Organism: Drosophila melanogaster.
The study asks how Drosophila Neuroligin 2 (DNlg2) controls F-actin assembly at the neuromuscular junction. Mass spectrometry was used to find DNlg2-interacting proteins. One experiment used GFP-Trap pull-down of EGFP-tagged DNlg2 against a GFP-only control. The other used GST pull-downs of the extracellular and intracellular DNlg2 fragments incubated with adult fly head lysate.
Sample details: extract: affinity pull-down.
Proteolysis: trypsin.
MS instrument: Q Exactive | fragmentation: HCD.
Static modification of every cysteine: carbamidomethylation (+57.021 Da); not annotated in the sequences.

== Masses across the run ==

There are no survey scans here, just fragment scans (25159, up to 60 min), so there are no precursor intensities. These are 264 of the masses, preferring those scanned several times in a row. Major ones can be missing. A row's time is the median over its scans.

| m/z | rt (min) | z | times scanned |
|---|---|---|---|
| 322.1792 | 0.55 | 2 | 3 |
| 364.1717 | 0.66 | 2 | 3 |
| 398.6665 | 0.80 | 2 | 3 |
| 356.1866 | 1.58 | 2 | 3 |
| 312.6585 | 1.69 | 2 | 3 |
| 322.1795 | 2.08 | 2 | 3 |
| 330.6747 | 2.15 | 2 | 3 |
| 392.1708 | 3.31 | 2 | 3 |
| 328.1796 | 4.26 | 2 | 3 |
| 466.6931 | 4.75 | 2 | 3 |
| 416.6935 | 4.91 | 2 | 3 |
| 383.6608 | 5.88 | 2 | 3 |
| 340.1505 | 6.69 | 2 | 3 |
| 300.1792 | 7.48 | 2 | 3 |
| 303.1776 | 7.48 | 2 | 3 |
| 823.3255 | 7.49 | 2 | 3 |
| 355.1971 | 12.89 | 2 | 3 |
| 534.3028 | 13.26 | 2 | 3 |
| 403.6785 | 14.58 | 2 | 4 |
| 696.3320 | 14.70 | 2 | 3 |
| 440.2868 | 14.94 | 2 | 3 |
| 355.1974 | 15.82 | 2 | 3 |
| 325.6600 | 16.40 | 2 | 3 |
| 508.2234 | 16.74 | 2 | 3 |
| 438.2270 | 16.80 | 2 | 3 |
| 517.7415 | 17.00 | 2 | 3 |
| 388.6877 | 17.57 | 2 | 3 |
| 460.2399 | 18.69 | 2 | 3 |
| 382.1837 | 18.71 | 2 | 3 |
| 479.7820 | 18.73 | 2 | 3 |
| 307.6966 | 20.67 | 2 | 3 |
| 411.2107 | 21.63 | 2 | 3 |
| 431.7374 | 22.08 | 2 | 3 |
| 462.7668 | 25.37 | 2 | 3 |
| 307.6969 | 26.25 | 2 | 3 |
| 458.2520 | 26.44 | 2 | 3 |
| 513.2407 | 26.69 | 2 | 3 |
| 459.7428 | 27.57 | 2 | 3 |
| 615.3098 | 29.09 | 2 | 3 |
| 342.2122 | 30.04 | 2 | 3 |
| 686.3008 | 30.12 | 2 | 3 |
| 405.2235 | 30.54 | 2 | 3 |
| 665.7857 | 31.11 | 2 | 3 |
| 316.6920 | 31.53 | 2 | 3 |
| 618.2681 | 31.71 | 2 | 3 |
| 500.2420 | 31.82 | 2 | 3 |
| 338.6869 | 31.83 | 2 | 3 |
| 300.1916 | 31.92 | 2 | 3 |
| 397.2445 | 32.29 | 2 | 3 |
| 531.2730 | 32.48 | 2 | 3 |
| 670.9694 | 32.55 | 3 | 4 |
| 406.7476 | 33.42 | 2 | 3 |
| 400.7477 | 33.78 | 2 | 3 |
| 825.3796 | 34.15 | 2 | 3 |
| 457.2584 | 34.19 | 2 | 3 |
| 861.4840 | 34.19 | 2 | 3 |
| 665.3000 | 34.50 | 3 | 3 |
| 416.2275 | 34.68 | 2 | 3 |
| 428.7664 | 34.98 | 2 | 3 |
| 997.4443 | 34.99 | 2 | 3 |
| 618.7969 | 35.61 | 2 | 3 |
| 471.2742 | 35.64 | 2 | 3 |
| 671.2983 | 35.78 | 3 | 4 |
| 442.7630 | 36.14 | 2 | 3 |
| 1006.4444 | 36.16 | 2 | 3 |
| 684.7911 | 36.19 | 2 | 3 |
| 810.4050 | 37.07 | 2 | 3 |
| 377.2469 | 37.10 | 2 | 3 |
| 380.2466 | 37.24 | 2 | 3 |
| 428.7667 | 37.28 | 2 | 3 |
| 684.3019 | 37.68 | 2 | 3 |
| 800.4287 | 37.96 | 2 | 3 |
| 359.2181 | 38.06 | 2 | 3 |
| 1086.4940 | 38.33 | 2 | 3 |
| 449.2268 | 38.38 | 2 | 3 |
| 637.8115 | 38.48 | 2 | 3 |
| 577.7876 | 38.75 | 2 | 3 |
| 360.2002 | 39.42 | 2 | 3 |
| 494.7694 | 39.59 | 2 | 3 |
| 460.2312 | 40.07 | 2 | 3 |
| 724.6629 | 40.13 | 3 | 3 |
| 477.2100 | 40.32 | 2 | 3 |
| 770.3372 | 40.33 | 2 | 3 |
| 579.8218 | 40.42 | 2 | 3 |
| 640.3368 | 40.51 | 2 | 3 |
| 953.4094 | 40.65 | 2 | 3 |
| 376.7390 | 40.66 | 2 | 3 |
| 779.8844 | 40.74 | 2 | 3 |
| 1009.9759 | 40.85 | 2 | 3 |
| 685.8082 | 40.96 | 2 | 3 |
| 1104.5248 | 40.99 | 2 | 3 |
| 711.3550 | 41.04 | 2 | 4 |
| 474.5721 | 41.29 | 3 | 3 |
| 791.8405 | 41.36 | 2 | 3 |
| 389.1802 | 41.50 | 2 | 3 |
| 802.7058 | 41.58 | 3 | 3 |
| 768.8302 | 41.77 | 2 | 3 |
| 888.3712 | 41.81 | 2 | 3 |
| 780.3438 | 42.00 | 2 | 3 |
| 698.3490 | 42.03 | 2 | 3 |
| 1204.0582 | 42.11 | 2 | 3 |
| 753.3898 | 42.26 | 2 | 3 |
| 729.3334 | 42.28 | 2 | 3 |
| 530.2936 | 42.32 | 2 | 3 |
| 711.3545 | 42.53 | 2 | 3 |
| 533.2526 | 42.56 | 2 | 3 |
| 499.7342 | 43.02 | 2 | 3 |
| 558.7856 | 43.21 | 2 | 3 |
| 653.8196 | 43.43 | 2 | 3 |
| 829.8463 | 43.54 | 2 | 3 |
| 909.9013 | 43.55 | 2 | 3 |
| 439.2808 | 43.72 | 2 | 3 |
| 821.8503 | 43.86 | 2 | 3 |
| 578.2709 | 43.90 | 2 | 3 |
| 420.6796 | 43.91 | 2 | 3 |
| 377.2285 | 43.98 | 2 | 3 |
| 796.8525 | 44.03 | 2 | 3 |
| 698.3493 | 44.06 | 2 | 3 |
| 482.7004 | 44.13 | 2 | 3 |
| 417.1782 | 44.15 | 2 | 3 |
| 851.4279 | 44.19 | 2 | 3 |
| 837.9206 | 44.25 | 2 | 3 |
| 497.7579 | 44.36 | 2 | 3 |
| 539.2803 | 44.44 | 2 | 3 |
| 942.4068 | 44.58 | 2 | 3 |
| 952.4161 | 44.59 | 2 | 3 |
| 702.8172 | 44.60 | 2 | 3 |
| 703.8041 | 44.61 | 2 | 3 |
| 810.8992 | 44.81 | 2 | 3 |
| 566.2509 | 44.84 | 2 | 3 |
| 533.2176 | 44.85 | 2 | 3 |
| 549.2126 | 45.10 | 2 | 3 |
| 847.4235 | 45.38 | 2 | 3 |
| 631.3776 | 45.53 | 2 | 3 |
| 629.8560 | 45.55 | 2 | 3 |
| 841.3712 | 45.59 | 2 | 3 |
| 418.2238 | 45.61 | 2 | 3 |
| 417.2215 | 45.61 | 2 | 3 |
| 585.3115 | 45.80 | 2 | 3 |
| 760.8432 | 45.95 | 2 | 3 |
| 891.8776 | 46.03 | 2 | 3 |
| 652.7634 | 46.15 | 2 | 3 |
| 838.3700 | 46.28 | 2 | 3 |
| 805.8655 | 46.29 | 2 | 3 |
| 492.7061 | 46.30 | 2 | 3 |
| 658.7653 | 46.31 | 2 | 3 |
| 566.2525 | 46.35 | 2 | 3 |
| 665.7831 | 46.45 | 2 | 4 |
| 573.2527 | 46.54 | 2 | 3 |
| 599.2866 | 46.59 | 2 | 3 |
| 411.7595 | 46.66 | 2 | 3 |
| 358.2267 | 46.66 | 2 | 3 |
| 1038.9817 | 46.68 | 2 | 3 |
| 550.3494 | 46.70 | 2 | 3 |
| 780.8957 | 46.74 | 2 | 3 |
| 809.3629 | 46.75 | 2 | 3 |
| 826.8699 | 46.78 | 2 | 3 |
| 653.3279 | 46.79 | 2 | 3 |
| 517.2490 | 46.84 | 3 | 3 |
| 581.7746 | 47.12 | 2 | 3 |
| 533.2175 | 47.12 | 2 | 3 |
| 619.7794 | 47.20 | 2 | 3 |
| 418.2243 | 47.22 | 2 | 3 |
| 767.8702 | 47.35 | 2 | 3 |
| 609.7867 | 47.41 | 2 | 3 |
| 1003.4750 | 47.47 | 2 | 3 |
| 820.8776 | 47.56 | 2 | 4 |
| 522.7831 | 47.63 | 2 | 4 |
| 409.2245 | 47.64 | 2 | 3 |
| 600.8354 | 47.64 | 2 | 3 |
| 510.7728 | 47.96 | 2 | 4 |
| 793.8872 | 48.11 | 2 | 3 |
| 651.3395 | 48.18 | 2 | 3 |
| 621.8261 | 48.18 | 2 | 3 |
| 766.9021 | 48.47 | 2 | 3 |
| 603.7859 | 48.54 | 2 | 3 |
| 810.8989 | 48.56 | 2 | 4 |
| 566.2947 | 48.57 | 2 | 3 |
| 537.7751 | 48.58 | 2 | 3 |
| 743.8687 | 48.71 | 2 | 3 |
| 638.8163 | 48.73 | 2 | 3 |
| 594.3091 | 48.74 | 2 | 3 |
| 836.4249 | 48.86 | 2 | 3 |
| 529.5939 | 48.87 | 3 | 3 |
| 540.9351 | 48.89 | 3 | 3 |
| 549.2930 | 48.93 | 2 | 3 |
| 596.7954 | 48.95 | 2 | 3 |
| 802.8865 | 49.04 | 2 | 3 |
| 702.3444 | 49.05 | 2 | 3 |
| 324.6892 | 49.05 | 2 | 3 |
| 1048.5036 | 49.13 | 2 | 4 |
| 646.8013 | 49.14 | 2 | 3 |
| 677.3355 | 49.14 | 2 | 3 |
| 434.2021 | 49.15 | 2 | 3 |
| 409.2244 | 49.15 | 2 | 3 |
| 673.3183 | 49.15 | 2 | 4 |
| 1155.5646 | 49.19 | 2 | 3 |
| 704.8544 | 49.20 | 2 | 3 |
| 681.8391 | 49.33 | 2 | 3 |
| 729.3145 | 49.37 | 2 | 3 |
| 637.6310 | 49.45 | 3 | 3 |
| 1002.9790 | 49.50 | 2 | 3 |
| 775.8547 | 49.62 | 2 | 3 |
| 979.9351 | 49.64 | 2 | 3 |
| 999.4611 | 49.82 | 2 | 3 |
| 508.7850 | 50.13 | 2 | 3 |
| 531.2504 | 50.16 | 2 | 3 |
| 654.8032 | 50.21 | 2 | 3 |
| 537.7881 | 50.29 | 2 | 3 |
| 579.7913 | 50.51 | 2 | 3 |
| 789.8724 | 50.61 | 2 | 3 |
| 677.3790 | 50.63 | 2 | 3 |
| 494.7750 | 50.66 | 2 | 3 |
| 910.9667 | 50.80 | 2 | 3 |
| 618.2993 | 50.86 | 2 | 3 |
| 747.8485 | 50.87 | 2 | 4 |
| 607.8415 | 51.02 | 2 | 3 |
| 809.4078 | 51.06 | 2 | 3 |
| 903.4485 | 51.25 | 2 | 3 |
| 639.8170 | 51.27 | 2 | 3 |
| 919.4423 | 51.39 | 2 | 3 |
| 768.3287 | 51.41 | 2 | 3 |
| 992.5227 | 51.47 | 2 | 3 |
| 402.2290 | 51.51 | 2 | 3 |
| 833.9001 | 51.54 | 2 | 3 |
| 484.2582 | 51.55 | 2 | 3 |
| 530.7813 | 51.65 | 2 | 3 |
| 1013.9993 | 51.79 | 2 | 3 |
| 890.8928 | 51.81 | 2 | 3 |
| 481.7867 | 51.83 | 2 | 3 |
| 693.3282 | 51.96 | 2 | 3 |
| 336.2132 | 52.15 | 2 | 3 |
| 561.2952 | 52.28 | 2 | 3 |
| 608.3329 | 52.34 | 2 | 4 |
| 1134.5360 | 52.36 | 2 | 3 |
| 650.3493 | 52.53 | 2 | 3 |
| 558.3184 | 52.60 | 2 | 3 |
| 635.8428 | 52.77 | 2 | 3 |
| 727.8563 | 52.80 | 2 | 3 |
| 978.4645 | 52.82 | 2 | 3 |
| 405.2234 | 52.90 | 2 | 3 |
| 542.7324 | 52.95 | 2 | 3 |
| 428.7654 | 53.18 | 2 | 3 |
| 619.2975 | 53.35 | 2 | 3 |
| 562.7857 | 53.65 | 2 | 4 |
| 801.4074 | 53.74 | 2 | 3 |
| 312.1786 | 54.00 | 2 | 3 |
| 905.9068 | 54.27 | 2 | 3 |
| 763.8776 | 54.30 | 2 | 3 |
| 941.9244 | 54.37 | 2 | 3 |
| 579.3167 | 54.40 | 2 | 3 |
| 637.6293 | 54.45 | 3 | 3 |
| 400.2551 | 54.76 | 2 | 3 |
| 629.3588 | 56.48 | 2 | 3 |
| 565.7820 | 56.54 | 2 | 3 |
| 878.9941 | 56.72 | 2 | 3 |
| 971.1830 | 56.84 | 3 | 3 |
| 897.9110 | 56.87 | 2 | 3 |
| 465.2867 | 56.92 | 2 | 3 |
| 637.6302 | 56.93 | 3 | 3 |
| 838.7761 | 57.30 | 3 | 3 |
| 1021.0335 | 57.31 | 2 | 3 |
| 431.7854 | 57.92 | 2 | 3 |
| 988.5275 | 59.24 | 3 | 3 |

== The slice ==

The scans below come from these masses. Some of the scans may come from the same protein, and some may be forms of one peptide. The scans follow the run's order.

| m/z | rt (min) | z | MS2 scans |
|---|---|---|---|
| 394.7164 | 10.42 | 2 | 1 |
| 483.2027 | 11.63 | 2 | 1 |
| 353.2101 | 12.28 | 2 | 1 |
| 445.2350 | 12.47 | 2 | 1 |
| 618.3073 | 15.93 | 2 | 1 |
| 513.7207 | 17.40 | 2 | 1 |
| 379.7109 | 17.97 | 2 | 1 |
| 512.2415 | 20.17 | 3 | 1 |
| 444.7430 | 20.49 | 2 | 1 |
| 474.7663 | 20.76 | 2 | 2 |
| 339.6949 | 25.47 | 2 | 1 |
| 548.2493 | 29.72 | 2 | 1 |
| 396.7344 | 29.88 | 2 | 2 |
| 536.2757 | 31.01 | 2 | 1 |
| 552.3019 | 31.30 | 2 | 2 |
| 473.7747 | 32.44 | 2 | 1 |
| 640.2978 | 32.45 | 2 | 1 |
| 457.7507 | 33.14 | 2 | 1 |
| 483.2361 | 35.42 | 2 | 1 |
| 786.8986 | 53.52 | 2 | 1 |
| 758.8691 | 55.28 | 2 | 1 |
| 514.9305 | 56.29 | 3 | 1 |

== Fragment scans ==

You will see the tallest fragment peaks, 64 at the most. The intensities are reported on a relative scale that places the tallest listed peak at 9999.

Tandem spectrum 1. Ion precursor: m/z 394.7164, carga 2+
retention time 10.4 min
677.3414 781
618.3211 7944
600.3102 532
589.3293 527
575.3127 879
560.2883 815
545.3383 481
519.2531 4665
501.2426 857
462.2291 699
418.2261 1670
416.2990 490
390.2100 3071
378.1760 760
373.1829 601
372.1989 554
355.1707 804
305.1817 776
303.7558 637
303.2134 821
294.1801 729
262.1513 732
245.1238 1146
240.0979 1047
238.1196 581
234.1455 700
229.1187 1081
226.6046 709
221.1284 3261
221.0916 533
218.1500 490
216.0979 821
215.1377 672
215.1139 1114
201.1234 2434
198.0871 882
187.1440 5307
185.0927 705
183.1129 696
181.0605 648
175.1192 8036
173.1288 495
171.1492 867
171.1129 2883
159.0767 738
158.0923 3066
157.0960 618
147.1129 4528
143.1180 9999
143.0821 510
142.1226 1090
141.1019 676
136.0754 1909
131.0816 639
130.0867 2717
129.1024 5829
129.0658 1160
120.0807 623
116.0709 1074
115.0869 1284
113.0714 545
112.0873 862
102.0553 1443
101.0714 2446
Interpretation: AVVEQSR
Assignment confidence: good
From: Large ribosomal subunit protein mL49 (mRpL49, Q9VYI3)
Explained peaks: 101.0714 (imm Q), 102.0553 (imm E), 112.0873 (imm R-17), 143.1180 (a2), 158.0923 (y1-17), 171.1129 (b2), 175.1192 (y1), 198.0871 (int(QS-18)), 201.1234 (int(VE-28)), 216.0979 (int(QS)), 229.1187 (int(VE)), 245.1238 (y2-17), 262.1513 (y2), 372.1989 (y3-18), 373.1829 (y3-17), 390.2100 (y3), 501.2426 (y4-18), 519.2531 (y4), 600.3102 (y5-18), 618.3211 (y5)

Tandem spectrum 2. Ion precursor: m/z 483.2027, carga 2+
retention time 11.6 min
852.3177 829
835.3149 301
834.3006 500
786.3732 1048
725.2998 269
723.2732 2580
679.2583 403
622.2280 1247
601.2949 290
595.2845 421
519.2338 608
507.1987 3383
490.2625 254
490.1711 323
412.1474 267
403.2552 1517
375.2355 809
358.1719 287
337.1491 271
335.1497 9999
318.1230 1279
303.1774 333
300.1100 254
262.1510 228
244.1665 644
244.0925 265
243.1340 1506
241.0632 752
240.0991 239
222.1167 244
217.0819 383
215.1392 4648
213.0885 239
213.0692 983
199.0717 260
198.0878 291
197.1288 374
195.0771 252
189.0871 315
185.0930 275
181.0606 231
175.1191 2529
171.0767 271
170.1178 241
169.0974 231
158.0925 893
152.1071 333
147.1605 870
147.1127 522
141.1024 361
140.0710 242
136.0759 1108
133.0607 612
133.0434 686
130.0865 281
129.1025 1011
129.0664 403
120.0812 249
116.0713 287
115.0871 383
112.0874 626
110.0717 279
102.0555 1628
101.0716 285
Interpretation: LETDGDCR
Assignment confidence: firm
From: LP19581p (verm-RE, F0JAQ2)
Explained peaks: 102.0555 (imm E), 112.0874 (imm R-17), 133.0434 (imm C(cam)), 158.0925 (y1-17), 175.1191 (y1), 189.0871 (int(TD-28)), 199.0717 (int(TD-18)), 215.1392 (a2), 217.0819 (int(TD)), 243.1340 (b2), 318.1230 (y2-17), 335.1497 (y2), 490.1711 (y4-17), 507.1987 (y4), 622.2280 (y5), 723.2732 (y6), 834.3006 (y7-18), 852.3177 (y7)

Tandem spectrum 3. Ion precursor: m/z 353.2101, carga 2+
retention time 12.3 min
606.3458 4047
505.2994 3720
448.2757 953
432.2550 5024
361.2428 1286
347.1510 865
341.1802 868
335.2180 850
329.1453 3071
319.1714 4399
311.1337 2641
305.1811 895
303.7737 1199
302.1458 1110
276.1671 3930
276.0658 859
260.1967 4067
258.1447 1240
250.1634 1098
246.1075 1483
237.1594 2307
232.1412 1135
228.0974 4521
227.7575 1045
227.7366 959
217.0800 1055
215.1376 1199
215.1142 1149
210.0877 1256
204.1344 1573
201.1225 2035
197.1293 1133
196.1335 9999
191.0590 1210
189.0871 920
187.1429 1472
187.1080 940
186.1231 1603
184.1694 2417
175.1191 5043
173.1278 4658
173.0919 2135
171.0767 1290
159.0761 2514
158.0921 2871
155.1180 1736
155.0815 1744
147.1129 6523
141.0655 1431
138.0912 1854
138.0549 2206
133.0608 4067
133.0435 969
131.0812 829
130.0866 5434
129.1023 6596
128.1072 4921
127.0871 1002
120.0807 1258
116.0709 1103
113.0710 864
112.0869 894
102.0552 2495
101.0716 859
Interpretation: VTGSTLK
Assignment confidence: firm
From: RE28319p (FipoQ, Q8IGU5)
Explained peaks: 129.1023 (y1-18), 130.0866 (y1-17), 147.1129 (y1), 173.1278 (a2), 201.1225 (b2), 228.0974 (int(TGS-18)), 246.1075 (int(TGS)), 258.1447 (b3), 260.1967 (y2), 361.2428 (y3), 448.2757 (y4), 505.2994 (y5), 606.3458 (y6)

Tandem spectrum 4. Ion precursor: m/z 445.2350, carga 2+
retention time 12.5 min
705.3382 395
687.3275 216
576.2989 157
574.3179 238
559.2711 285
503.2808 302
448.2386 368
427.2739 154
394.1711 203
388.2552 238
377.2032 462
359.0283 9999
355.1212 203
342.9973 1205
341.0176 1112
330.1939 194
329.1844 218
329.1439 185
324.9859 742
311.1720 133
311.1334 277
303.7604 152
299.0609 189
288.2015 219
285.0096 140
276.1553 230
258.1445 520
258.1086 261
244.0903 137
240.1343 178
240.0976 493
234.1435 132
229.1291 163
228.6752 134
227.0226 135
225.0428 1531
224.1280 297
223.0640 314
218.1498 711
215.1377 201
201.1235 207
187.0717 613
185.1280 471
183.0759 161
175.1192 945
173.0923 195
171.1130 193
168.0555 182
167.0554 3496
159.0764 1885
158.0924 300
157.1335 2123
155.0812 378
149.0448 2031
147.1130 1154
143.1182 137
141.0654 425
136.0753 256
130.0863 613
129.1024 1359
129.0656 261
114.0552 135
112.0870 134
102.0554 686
Interpretation: ALEQATEK
Assignment confidence: firm
From: Interferon-related developmental regulator 1 (Ifrd1, Q9VQI5)
Explained peaks: 102.0554 (imm E), 129.1024 (y1-18), 130.0863 (y1-17), 147.1130 (y1), 157.1335 (a2), 185.1280 (b2), 258.1445 (y2-18), 276.1553 (y2), 377.2032 (y3), 448.2386 (y4), 559.2711 (y5-17), 576.2989 (y5), 687.3275 (y6-18), 705.3382 (y6)

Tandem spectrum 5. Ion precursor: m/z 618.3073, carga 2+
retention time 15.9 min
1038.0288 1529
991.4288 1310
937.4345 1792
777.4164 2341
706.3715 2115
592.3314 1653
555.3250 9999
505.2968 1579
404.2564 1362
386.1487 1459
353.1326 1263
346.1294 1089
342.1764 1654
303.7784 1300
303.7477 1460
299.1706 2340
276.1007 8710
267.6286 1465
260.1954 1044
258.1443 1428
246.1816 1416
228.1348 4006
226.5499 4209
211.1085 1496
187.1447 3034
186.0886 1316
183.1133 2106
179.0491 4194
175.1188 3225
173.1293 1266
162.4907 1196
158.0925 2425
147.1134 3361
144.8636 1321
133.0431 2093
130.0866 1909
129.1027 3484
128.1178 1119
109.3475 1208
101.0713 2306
Interpretation: INACANSTGTVK
Assignment confidence: firm
From: MIP15933p (Eb1-RA, D3DMK3)
Explained peaks: 129.1027 (y1-18), 130.0866 (y1-17), 133.0431 (imm C(cam)), 147.1134 (y1), 211.1085 (b2-17), 228.1348 (b2), 246.1816 (y2), 258.1443 (int(GTV)), 299.1706 (b3), 404.2564 (y4), 505.2968 (y5), 592.3314 (y6), 706.3715 (y7), 777.4164 (y8), 937.4345 (y9)

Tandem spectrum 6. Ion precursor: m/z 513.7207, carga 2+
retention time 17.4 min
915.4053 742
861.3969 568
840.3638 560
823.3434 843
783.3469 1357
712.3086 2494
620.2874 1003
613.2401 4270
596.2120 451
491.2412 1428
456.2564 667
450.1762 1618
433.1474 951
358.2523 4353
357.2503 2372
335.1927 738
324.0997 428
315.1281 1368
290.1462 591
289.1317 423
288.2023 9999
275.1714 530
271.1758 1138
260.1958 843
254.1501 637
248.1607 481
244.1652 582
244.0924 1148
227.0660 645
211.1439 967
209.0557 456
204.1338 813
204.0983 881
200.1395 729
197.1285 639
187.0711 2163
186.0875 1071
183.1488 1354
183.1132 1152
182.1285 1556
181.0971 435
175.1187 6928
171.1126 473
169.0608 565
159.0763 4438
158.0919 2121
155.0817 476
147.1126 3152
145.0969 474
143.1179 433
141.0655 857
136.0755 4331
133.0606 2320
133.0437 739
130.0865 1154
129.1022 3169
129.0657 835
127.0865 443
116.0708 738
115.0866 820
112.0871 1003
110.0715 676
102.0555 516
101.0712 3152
Interpretation: DAQVYCDR
Assignment confidence: firm
From: LD25575p (P58IPK, Q9VHA8)
Explained peaks: 101.0712 (imm Q), 112.0871 (imm R-17), 133.0437 (imm C(cam)), 136.0755 (imm Y), 158.0919 (y1-17), 159.0763 (a2), 169.0608 (b2-18), 175.1187 (y1), 187.0711 (b2), 290.1462 (y2), 315.1281 (b3), 433.1474 (y3-17), 450.1762 (y3), 596.2120 (y4-17), 613.2401 (y4), 712.3086 (y5), 823.3434 (y6-17), 840.3638 (y6)

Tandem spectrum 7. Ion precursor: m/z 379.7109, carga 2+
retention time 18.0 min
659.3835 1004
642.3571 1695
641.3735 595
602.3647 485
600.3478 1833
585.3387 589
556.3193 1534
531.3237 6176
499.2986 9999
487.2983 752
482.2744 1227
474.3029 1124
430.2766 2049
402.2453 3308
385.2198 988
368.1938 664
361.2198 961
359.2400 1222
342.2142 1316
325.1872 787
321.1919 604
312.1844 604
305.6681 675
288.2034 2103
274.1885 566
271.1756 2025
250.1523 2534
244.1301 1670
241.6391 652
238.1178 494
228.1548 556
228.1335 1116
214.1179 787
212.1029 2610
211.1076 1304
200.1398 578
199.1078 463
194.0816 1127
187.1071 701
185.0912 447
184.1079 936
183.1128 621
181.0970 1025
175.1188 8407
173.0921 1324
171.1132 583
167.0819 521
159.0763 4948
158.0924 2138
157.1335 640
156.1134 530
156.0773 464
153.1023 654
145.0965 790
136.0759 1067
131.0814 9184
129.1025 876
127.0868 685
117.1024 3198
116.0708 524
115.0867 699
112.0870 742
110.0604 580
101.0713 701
Interpretation: SATPNLR
Assignment confidence: firm
From: RE28319p (FipoQ, Q8IGU5)
Explained peaks: 112.0870 (imm R-17), 131.0814 (a2), 145.0965 (int(AT-28)), 158.0924 (y1-17), 159.0763 (b2), 171.1132 (int(TP-28)), 173.0921 (int(AT)), 175.1188 (y1), 181.0970 (int(TP-18)), 184.1079 (int(PN-28)), 199.1078 (int(TP)), 200.1398 (int(NL-28)), 212.1029 (int(PN)), 228.1335 (int(NL)), 241.6391 (y4-17^2), 250.1523 (y4^2), 271.1756 (y2-17), 288.2034 (y2), 325.1872 (int(PNL)), 385.2198 (y3-17), 402.2453 (y3), 482.2744 (y4-17), 499.2986 (y4), 600.3478 (y5)

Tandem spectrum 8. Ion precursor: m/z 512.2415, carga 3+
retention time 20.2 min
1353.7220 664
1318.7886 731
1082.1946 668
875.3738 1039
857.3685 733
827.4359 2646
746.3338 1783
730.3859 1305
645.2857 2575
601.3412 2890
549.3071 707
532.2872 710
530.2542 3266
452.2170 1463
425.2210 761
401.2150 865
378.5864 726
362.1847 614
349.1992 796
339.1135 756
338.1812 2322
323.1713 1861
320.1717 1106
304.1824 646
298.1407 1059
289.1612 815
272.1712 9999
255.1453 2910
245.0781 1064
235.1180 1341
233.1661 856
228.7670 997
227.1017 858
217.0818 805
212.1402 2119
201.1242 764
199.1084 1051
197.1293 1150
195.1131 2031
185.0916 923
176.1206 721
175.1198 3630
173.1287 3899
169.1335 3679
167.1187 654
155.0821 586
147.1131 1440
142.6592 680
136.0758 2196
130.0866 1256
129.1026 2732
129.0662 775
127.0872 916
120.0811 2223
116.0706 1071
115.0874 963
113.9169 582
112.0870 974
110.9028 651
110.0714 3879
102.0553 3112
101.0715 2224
Interpretation: TVHPPQETDEEPR
Assignment confidence: firm
From: Large ribosomal subunit protein uL22m (mRpL22, Q9VXB5)
Explained peaks: 101.0715 (imm Q), 102.0553 (imm E), 110.0714 (imm H), 112.0870 (imm R-17), 173.1287 (a2), 175.1198 (y1), 201.1242 (b2), 255.1453 (y2-17), 272.1712 (y2), 320.1717 (b3-18), 323.1713 (int(PPQ)), 338.1812 (b3), 401.2150 (y3), 452.2170 (int(PPQE)), 530.2542 (y4), 532.2872 (b5), 645.2857 (y5), 746.3338 (y6), 857.3685 (y7-18), 875.3738 (y7)

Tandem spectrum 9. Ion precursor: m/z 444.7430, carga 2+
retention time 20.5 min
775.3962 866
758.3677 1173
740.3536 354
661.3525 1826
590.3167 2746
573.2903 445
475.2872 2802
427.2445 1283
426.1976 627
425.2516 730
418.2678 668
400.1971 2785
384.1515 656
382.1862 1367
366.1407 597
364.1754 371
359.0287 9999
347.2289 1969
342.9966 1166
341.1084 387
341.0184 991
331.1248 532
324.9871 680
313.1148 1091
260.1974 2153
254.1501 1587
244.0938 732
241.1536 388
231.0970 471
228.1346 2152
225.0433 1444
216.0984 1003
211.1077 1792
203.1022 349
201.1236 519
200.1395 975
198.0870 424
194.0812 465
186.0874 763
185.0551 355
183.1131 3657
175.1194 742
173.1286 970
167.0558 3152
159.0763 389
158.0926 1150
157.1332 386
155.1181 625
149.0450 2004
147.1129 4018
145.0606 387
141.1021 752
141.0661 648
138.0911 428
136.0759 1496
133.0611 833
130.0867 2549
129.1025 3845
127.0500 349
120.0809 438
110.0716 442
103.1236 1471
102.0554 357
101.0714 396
Interpretation: LNAN(deam)GASLK
Assignment confidence: firm
From: Protein singed (sn, Q24524)
Explained peaks: 129.1025 (y1-18), 130.0867 (y1-17), 147.1129 (y1), 198.0870 (int(GAS-18)), 200.1395 (a2), 201.1236 (y4-17^2), 211.1077 (b2-17), 216.0984 (int(GAS)), 228.1346 (b2), 244.0938 (int(AN(deam)G)), 260.1974 (y2), 331.1248 (int(N(deam)GAS)), 347.2289 (y3), 418.2678 (y4), 475.2872 (y5), 573.2903 (y6-17), 590.3167 (y6), 661.3525 (y7), 758.3677 (y8-17), 775.3962 (y8)

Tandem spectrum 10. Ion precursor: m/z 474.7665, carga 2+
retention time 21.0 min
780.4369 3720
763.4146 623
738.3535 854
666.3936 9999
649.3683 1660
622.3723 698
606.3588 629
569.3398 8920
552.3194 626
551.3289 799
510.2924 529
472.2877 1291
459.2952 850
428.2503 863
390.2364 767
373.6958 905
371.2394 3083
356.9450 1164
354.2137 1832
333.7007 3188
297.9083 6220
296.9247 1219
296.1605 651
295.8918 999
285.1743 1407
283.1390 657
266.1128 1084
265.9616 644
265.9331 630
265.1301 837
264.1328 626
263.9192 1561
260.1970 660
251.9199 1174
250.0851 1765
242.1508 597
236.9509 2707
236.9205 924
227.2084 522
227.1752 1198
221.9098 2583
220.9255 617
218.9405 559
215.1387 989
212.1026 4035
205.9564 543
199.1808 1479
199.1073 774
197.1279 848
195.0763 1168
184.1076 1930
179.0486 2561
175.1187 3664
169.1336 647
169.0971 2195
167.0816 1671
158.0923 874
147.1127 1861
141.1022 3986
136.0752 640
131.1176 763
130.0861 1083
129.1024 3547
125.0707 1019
Interpretation: APNPPTPVR
Assignment confidence: firm
From: FI17113p1 (TwdlBeta-RA, H0RN85)
Explained peaks: 141.1022 (a2), 158.0923 (y1-17), 169.0971 (b2), 169.1336 (int(PV-28)), 175.1187 (y1), 184.1076 (int(PN-28)), 197.1279 (int(PV)), 199.1073 (int(PT)), 212.1026 (int(PN)), 265.1301 (b3-18), 266.1128 (b3-17), 283.1390 (b3), 285.1743 (y5^2), 296.1605 (int(PPT)), 333.7007 (y6^2), 354.2137 (y3-17), 371.2394 (y3), 472.2877 (y4), 551.3289 (y5-18), 552.3194 (y5-17), 569.3398 (y5), 649.3683 (y6-17), 666.3936 (y6), 763.4146 (y7-17), 780.4369 (y7)

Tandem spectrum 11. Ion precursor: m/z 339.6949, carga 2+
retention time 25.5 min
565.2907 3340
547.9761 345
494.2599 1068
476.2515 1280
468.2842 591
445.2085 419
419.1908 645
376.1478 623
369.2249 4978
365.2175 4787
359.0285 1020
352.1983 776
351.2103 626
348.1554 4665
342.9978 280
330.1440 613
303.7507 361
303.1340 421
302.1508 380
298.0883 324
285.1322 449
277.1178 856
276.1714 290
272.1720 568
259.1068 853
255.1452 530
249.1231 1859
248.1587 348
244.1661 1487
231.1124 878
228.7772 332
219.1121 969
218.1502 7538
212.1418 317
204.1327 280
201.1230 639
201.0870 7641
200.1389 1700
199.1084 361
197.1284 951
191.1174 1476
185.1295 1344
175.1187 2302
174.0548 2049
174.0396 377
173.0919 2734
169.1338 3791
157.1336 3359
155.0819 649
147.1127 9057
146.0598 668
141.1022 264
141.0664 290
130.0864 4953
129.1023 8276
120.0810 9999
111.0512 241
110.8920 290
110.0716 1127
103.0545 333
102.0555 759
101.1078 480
Interpretation: no peptide assigned

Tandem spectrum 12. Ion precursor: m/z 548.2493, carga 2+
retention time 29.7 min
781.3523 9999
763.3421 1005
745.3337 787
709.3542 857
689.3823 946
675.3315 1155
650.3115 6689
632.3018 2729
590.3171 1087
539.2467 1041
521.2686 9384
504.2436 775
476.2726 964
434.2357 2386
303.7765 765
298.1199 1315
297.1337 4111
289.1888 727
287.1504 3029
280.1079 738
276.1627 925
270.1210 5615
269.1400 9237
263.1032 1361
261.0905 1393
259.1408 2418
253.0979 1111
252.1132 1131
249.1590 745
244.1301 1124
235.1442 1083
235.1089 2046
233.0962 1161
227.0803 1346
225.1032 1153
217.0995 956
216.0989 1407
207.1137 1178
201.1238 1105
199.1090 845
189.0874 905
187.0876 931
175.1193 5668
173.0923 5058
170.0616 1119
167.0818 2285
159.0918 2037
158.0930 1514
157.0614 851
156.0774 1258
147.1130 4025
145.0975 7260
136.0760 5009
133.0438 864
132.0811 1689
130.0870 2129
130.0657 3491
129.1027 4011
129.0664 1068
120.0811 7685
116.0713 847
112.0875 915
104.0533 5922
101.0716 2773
Interpretation: QWMESGTTR
Assignment confidence: firm
From: RE28319p (FipoQ, Q8IGU5)
Explained peaks: 101.0716 (a1), 104.0533 (imm M), 112.0875 (imm R-17), 158.0930 (y1-17), 159.0918 (imm W), 175.1193 (y1), 233.0962 (int(ME-28)), 259.1408 (y2-17), 261.0905 (int(ME)), 287.1504 (a2), 297.1337 (b2-18), 298.1199 (b2-17), 434.2357 (y4), 504.2436 (y5-17), 521.2686 (y5), 539.2467 (precursor-18^2), 632.3018 (y6-18), 650.3115 (y6), 763.3421 (y7-18), 781.3523 (y7)
Further peaks fit a co-eluting peptide: TAAYVNSIEK [z=2] - 147.1130 (y1), 173.0923 (b2), 244.1301 (b3), 476.2726 (y4), 590.3171 (y5), 689.3823 (y6)

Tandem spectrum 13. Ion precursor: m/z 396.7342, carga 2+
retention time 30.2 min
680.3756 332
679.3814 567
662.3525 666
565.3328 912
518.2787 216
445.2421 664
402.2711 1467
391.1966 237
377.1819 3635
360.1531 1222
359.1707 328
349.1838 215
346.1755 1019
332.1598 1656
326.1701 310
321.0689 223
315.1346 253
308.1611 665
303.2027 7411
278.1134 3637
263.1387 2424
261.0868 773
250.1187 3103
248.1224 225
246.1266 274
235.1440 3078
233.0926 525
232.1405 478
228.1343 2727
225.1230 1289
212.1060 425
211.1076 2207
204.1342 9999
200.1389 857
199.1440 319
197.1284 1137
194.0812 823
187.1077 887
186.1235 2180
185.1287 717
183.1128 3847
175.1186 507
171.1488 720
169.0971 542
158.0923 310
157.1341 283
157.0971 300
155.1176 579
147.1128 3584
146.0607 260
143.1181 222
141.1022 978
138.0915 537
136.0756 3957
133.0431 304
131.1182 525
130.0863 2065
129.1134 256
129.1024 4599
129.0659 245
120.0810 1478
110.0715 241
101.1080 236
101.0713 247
Interpretation: LNYVVGK
Assignment confidence: firm
From: N-acyl-aliphatic-L-amino acid amidohydrolase (CG6726, Q7JUX5)
Explained peaks: 101.1080 (imm K), 129.1024 (y1-18), 130.0863 (y1-17), 136.0756 (imm Y), 147.1128 (y1), 157.0971 (int(VG)), 171.1488 (int(VV-28)), 186.1235 (y2-18), 187.1077 (y2-17), 199.1440 (int(VV)), 200.1389 (a2), 204.1342 (y2), 211.1076 (b2-17), 228.1343 (b2), 235.1440 (int(YV-28)), 250.1187 (int(NY-28)), 263.1387 (int(YV)), 278.1134 (int(NY)), 303.2027 (y3), 377.1819 (int(NYV)), 391.1966 (b3), 402.2711 (y4), 565.3328 (y5), 662.3525 (y6-17), 679.3814 (y6)

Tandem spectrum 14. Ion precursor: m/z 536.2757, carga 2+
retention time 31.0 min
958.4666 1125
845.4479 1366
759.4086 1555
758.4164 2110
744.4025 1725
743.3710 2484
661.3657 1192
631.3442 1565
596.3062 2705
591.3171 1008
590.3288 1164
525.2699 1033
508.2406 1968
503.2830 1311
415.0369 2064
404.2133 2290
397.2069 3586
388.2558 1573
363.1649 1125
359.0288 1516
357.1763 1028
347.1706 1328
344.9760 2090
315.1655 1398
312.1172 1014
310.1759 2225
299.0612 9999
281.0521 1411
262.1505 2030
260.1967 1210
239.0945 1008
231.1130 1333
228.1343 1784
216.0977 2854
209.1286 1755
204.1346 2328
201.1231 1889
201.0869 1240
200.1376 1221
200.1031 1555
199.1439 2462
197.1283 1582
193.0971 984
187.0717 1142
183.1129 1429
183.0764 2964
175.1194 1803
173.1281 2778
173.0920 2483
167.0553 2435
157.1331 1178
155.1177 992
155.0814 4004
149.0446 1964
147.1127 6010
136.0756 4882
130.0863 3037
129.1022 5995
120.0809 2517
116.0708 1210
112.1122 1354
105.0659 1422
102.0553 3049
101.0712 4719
Interpretation: LSQFAQSYK
Assignment confidence: firm
From: Adenylosuccinate lyase (Adsl, Q95SP9)
Explained peaks: 101.0712 (imm Q), 120.0809 (imm F), 129.1022 (y1-18), 130.0863 (y1-17), 136.0756 (imm Y), 147.1127 (y1), 173.1281 (a2), 183.1129 (b2-18), 201.1231 (b2), 310.1759 (y2), 347.1706 (int(QFA)), 363.1649 (int(SQF)), 397.2069 (y3), 508.2406 (y4-17), 525.2699 (y4), 596.3062 (y5), 743.3710 (y6), 958.4666 (y8)

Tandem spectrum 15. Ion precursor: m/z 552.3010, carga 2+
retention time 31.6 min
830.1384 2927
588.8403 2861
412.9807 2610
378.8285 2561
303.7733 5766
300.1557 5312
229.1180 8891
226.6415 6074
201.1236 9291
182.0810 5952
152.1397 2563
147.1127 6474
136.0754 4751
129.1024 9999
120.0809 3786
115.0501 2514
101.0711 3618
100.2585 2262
Interpretation: no peptide assigned

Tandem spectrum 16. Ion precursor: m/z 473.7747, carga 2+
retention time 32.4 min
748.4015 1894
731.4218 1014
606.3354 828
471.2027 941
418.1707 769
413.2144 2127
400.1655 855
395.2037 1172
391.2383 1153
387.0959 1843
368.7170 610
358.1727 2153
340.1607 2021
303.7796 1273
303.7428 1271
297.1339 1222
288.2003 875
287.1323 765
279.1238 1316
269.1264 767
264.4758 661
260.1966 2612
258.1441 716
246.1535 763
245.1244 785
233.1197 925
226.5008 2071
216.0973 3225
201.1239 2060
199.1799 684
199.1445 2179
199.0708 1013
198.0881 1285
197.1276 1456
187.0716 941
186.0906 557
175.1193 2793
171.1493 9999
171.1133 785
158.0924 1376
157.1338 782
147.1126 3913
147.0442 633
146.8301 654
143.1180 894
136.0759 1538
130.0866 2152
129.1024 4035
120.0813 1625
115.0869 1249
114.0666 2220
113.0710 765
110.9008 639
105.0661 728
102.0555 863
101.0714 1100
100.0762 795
Interpretation: VVAANTMLK
Assignment confidence: firm
From: Proteasome subunit beta (Prosbeta2, O17312)
Explained peaks: 129.1024 (y1-18), 130.0866 (y1-17), 147.1126 (y1), 171.1493 (a2), 199.1445 (b2), 260.1966 (y2), 358.1727 (int(AANT)), 391.2383 (y3), 606.3354 (y5), 748.4015 (y7)

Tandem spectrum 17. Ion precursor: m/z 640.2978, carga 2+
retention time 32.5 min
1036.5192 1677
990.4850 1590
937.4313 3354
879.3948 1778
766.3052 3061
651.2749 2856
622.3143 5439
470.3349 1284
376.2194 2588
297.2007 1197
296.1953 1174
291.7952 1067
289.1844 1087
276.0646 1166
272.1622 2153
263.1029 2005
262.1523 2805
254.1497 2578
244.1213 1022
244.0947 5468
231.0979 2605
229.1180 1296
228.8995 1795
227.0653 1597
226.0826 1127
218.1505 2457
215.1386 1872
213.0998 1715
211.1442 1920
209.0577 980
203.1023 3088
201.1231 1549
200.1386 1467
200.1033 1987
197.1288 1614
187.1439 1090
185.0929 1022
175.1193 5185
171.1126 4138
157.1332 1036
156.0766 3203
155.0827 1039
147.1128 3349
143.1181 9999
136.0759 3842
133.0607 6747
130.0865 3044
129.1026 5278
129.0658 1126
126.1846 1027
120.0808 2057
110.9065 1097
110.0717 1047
Interpretation: GLTELDCDSAAK
Assignment confidence: firm
From: DCN1-like protein 4 (SCCRO4, Q9VWB1)
Explained peaks: 129.1026 (y1-18), 130.0865 (y1-17), 143.1181 (a2), 147.1128 (y1), 171.1126 (b2), 200.1386 (y2-18), 201.1231 (y2-17), 218.1505 (y2), 254.1497 (b3-18), 272.1622 (b3), 289.1844 (y3), 376.2194 (y4), 651.2749 (y6), 766.3052 (y7), 879.3948 (y8)

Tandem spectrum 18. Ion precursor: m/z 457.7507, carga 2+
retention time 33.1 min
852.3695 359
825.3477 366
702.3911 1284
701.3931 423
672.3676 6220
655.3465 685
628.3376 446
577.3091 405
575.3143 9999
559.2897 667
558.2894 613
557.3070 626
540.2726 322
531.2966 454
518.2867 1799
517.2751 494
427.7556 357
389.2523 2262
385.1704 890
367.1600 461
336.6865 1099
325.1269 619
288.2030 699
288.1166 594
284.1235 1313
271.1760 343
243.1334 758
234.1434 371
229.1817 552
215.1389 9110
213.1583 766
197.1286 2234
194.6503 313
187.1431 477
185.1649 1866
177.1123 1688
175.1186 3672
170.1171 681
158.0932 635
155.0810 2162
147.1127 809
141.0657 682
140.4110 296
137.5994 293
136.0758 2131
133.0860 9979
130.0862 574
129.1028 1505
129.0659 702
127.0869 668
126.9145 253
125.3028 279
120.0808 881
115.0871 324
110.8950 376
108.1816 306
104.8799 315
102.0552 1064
Interpretation: ELPGETLR
Assignment confidence: firm
From: LP19581p (verm-RE, F0JAQ2)
Explained peaks: 102.0552 (a1), 127.0869 (int(PG-28)), 155.0810 (int(PG)), 158.0932 (y1-17), 175.1186 (y1), 215.1389 (a2), 243.1334 (b2), 271.1760 (y2-17), 284.1235 (int(PGE)), 288.1166 (int(GET)), 288.2030 (y2), 336.6865 (y6^2), 385.1704 (int(PGET)), 389.2523 (y3), 557.3070 (y5-18), 558.2894 (y5-17), 575.3143 (y5), 655.3465 (y6-17), 672.3676 (y6)

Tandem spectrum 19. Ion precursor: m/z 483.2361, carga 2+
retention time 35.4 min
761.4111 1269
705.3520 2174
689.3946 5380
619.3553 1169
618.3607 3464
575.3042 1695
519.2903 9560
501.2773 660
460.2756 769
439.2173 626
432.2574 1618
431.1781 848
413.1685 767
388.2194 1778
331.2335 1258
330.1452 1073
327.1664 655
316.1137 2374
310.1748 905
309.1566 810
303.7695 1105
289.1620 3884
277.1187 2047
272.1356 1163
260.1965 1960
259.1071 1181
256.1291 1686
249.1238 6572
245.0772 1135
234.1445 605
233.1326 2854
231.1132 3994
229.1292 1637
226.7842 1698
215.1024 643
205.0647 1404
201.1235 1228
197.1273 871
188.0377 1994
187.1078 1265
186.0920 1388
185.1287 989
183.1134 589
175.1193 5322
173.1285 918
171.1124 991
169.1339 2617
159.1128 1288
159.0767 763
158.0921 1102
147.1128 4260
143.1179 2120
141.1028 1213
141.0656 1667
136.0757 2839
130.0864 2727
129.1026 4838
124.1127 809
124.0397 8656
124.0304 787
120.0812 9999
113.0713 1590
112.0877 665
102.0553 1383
Interpretation: GM(ox)SVDEALK
Assignment confidence: good
From: Large ribosomal subunit protein uL22m (mRpL22, Q9VXB5)
Explained peaks: 102.0553 (imm E), 129.1026 (y1-18), 130.0864 (y1-17), 141.0656 (b2-64), 147.1128 (y1), 205.0647 (b2), 260.1965 (y2), 327.1664 (b4-64), 331.2335 (y3), 460.2756 (y4), 575.3042 (y5), 761.4111 (y7)

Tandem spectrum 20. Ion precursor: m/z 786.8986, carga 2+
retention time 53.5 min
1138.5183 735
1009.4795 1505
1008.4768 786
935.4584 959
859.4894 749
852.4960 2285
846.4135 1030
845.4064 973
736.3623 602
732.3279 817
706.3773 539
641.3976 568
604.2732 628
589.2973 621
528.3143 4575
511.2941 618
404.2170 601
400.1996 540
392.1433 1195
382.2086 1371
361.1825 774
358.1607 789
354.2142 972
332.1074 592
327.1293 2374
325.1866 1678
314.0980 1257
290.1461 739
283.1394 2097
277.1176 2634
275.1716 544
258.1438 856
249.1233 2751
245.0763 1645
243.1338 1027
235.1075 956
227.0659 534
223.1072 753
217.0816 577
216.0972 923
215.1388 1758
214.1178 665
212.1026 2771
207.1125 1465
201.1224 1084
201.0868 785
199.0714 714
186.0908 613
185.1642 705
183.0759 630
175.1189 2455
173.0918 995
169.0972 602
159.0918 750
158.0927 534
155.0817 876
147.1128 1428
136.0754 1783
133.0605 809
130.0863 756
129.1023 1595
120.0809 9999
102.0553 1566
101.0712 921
Interpretation: FEDESLPNLPANVK
Assignment confidence: good
From: UDP-glucuronosyltransferase (Ugt49B1, Q9W2J4)
Explained peaks: 102.0553 (imm E), 120.0809 (imm F), 129.1023 (y1-18), 130.0863 (y1-17), 147.1128 (y1), 249.1233 (a2), 277.1176 (b2), 283.1394 (int(PAN)), 314.0980 (int(DES-18)), 325.1866 (int(LPN)), 332.1074 (int(DES)), 382.2086 (int(PANV)), 392.1433 (b3), 528.3143 (y5), 641.3976 (y6), 852.4960 (y8)
Further peaks fit a co-eluting peptide: EASFEYLQNEGER [z=2] - 175.1189 (y1), 201.0868 (b2), 361.1825 (y3), 732.3279 (y6), 845.4064 (y7), 1008.4768 (y8)

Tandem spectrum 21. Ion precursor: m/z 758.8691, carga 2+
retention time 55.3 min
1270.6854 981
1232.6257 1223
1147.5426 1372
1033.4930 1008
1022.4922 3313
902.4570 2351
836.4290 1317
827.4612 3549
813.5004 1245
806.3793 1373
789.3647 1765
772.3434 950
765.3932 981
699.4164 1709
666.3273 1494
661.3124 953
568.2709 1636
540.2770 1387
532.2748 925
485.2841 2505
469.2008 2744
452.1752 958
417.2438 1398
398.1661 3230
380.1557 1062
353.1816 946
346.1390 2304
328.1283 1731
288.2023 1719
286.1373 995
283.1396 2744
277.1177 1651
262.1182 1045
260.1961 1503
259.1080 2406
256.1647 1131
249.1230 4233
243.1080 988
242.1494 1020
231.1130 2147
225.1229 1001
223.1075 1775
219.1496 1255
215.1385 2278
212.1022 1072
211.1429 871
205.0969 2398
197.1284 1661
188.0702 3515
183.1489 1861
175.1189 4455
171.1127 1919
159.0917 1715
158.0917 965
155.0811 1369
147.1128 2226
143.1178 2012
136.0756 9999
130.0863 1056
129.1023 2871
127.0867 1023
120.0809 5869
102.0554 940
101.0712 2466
Interpretation: EFSYYPGQDAVLK
Assignment confidence: good
From: UDP-glucuronosyltransferase (Ugt49B1, Q9W2J4)
Explained peaks: 101.0712 (imm Q), 102.0554 (a1), 120.0809 (imm F), 129.1023 (y1-18), 130.0863 (y1-17), 136.0756 (imm Y), 147.1128 (y1), 249.1230 (a2), 259.1080 (b2-18), 260.1961 (y2), 277.1177 (b2), 283.1396 (int(PGQ)), 286.1373 (int(DAV)), 346.1390 (b3-18), 398.1661 (int(PGQD)), 469.2008 (int(PGQDA)), 568.2709 (int(PGQDAV)), 827.4612 (y8)
Further peaks fit a co-eluting peptide: ELQNMLQEDELR [z=2] - 175.1189 (y1), 288.2023 (y2), 417.2438 (y3), 532.2748 (y4), 661.3124 (y5), 902.4570 (y7), 1033.4930 (y8), 1147.5426 (y9)

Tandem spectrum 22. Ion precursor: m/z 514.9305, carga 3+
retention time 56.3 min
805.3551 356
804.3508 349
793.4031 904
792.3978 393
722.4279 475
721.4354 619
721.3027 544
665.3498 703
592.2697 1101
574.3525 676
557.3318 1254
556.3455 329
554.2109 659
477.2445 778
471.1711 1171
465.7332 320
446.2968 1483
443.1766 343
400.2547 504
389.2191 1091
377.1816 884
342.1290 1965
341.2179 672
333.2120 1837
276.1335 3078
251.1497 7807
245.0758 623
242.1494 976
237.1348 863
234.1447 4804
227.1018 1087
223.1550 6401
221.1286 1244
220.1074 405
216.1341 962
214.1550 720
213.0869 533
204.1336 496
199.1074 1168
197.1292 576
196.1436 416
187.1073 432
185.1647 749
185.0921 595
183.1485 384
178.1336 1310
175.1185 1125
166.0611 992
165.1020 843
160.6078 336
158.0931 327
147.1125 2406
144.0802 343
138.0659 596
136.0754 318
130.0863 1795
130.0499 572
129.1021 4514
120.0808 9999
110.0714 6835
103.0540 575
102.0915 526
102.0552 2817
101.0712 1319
Interpretation: HLPEDETFQLVSK
Assignment confidence: firm
From: Probable citrate synthase, mitochondrial (Cs1, Q9W401)
Explained peaks: 101.0712 (imm Q), 102.0552 (imm E), 110.0714 (imm H), 120.0808 (imm F), 129.1021 (y1-18), 130.0863 (y1-17), 147.1125 (y1), 187.1073 (int(VS)), 199.1074 (int(PE-28)), 214.1550 (int(QL-28)), 216.1341 (y2-18), 223.1550 (a2), 227.1018 (int(PE)), 234.1447 (y2), 242.1494 (int(QL)), 245.0758 (int(ED)), 251.1497 (b2), 276.1335 (int(FQ)), 333.2120 (y3), 341.2179 (int(QLV)), 342.1290 (int(PED)), 377.1816 (int(TFQ)), 389.2191 (int(FQL)), 446.2968 (y4), 471.1711 (int(PEDE)), 477.2445 (b4), 556.3455 (y5-18), 557.3318 (y5-17), 574.3525 (y5), 592.2697 (b5), 804.3508 (b7-18), 805.3551 (b7-18 13C)

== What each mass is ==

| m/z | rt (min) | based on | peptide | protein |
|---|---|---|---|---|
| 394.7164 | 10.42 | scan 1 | AVVEQSR | mRpL49 |
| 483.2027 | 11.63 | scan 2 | LETDGDCR | verm-RE |
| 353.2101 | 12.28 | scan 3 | VTGSTLK | FipoQ |
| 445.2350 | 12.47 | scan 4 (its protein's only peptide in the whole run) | ALEQATEK | Ifrd1 (rests on one peptide) |
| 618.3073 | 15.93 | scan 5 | INACANSTGTVK | Eb1-RA |
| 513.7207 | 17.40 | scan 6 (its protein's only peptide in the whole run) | DAQVYCDR | P58IPK (rests on one peptide) |
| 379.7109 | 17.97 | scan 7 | SATPNLR | FipoQ |
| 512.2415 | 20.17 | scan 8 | TVHPPQETDEEPR | mRpL22 |
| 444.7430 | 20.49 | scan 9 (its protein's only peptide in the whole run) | LNAN(deam)GASLK | sn (rests on one peptide) |
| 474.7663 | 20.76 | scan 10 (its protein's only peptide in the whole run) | APNPPTPVR | TwdlBeta-RA (rests on one peptide) |
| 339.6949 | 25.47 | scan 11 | no label | - |
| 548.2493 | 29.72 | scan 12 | QWMESGTTR | FipoQ |
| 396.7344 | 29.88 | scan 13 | LNYVVGK | N-acyl-aliphatic-L-amino acid amidohydrolase (Q7JUX5) |
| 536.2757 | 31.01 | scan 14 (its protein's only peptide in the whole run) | LSQFAQSYK | Adsl (rests on one peptide) |
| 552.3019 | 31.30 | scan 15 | no label | - |
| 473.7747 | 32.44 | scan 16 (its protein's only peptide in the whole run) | VVAANTMLK | Prosbeta2 (rests on one peptide) |
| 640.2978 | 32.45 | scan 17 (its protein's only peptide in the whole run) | GLTELDCDSAAK | SCCRO4 (rests on one peptide) |
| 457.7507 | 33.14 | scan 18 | ELPGETLR | verm-RE |
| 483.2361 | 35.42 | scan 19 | GM(ox)SVDEALK | mRpL22 |
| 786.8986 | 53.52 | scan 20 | FEDESLPNLPANVK | Ugt49B1 |
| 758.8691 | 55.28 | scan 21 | EFSYYPGQDAVLK | Ugt49B1 |
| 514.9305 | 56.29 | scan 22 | HLPEDETFQLVSK | Cs1 |

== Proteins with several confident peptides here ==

- Scans 2 and 18: 2 peptides of LP19581p (verm-RE, F0JAQ2). These scans cover residues 97-104 and 553-560 of its 584 residues.
- Scans 3, 7 and 12: 3 peptides of RE28319p (FipoQ, Q8IGU5). These scans cover residues 258-264, 300-306 and 383-391 of its 559 residues.
- Scans 8 and 19: 2 peptides of Large ribosomal subunit protein uL22m (mRpL22, Q9VXB5). These scans cover residues 76-88 and 115-123 of its 233 residues.
- Scans 20 and 21: 2 peptides of UDP-glucuronosyltransferase (Ugt49B1, Q9W2J4). These scans cover residues 222-234 and 341-354 of its 532 residues.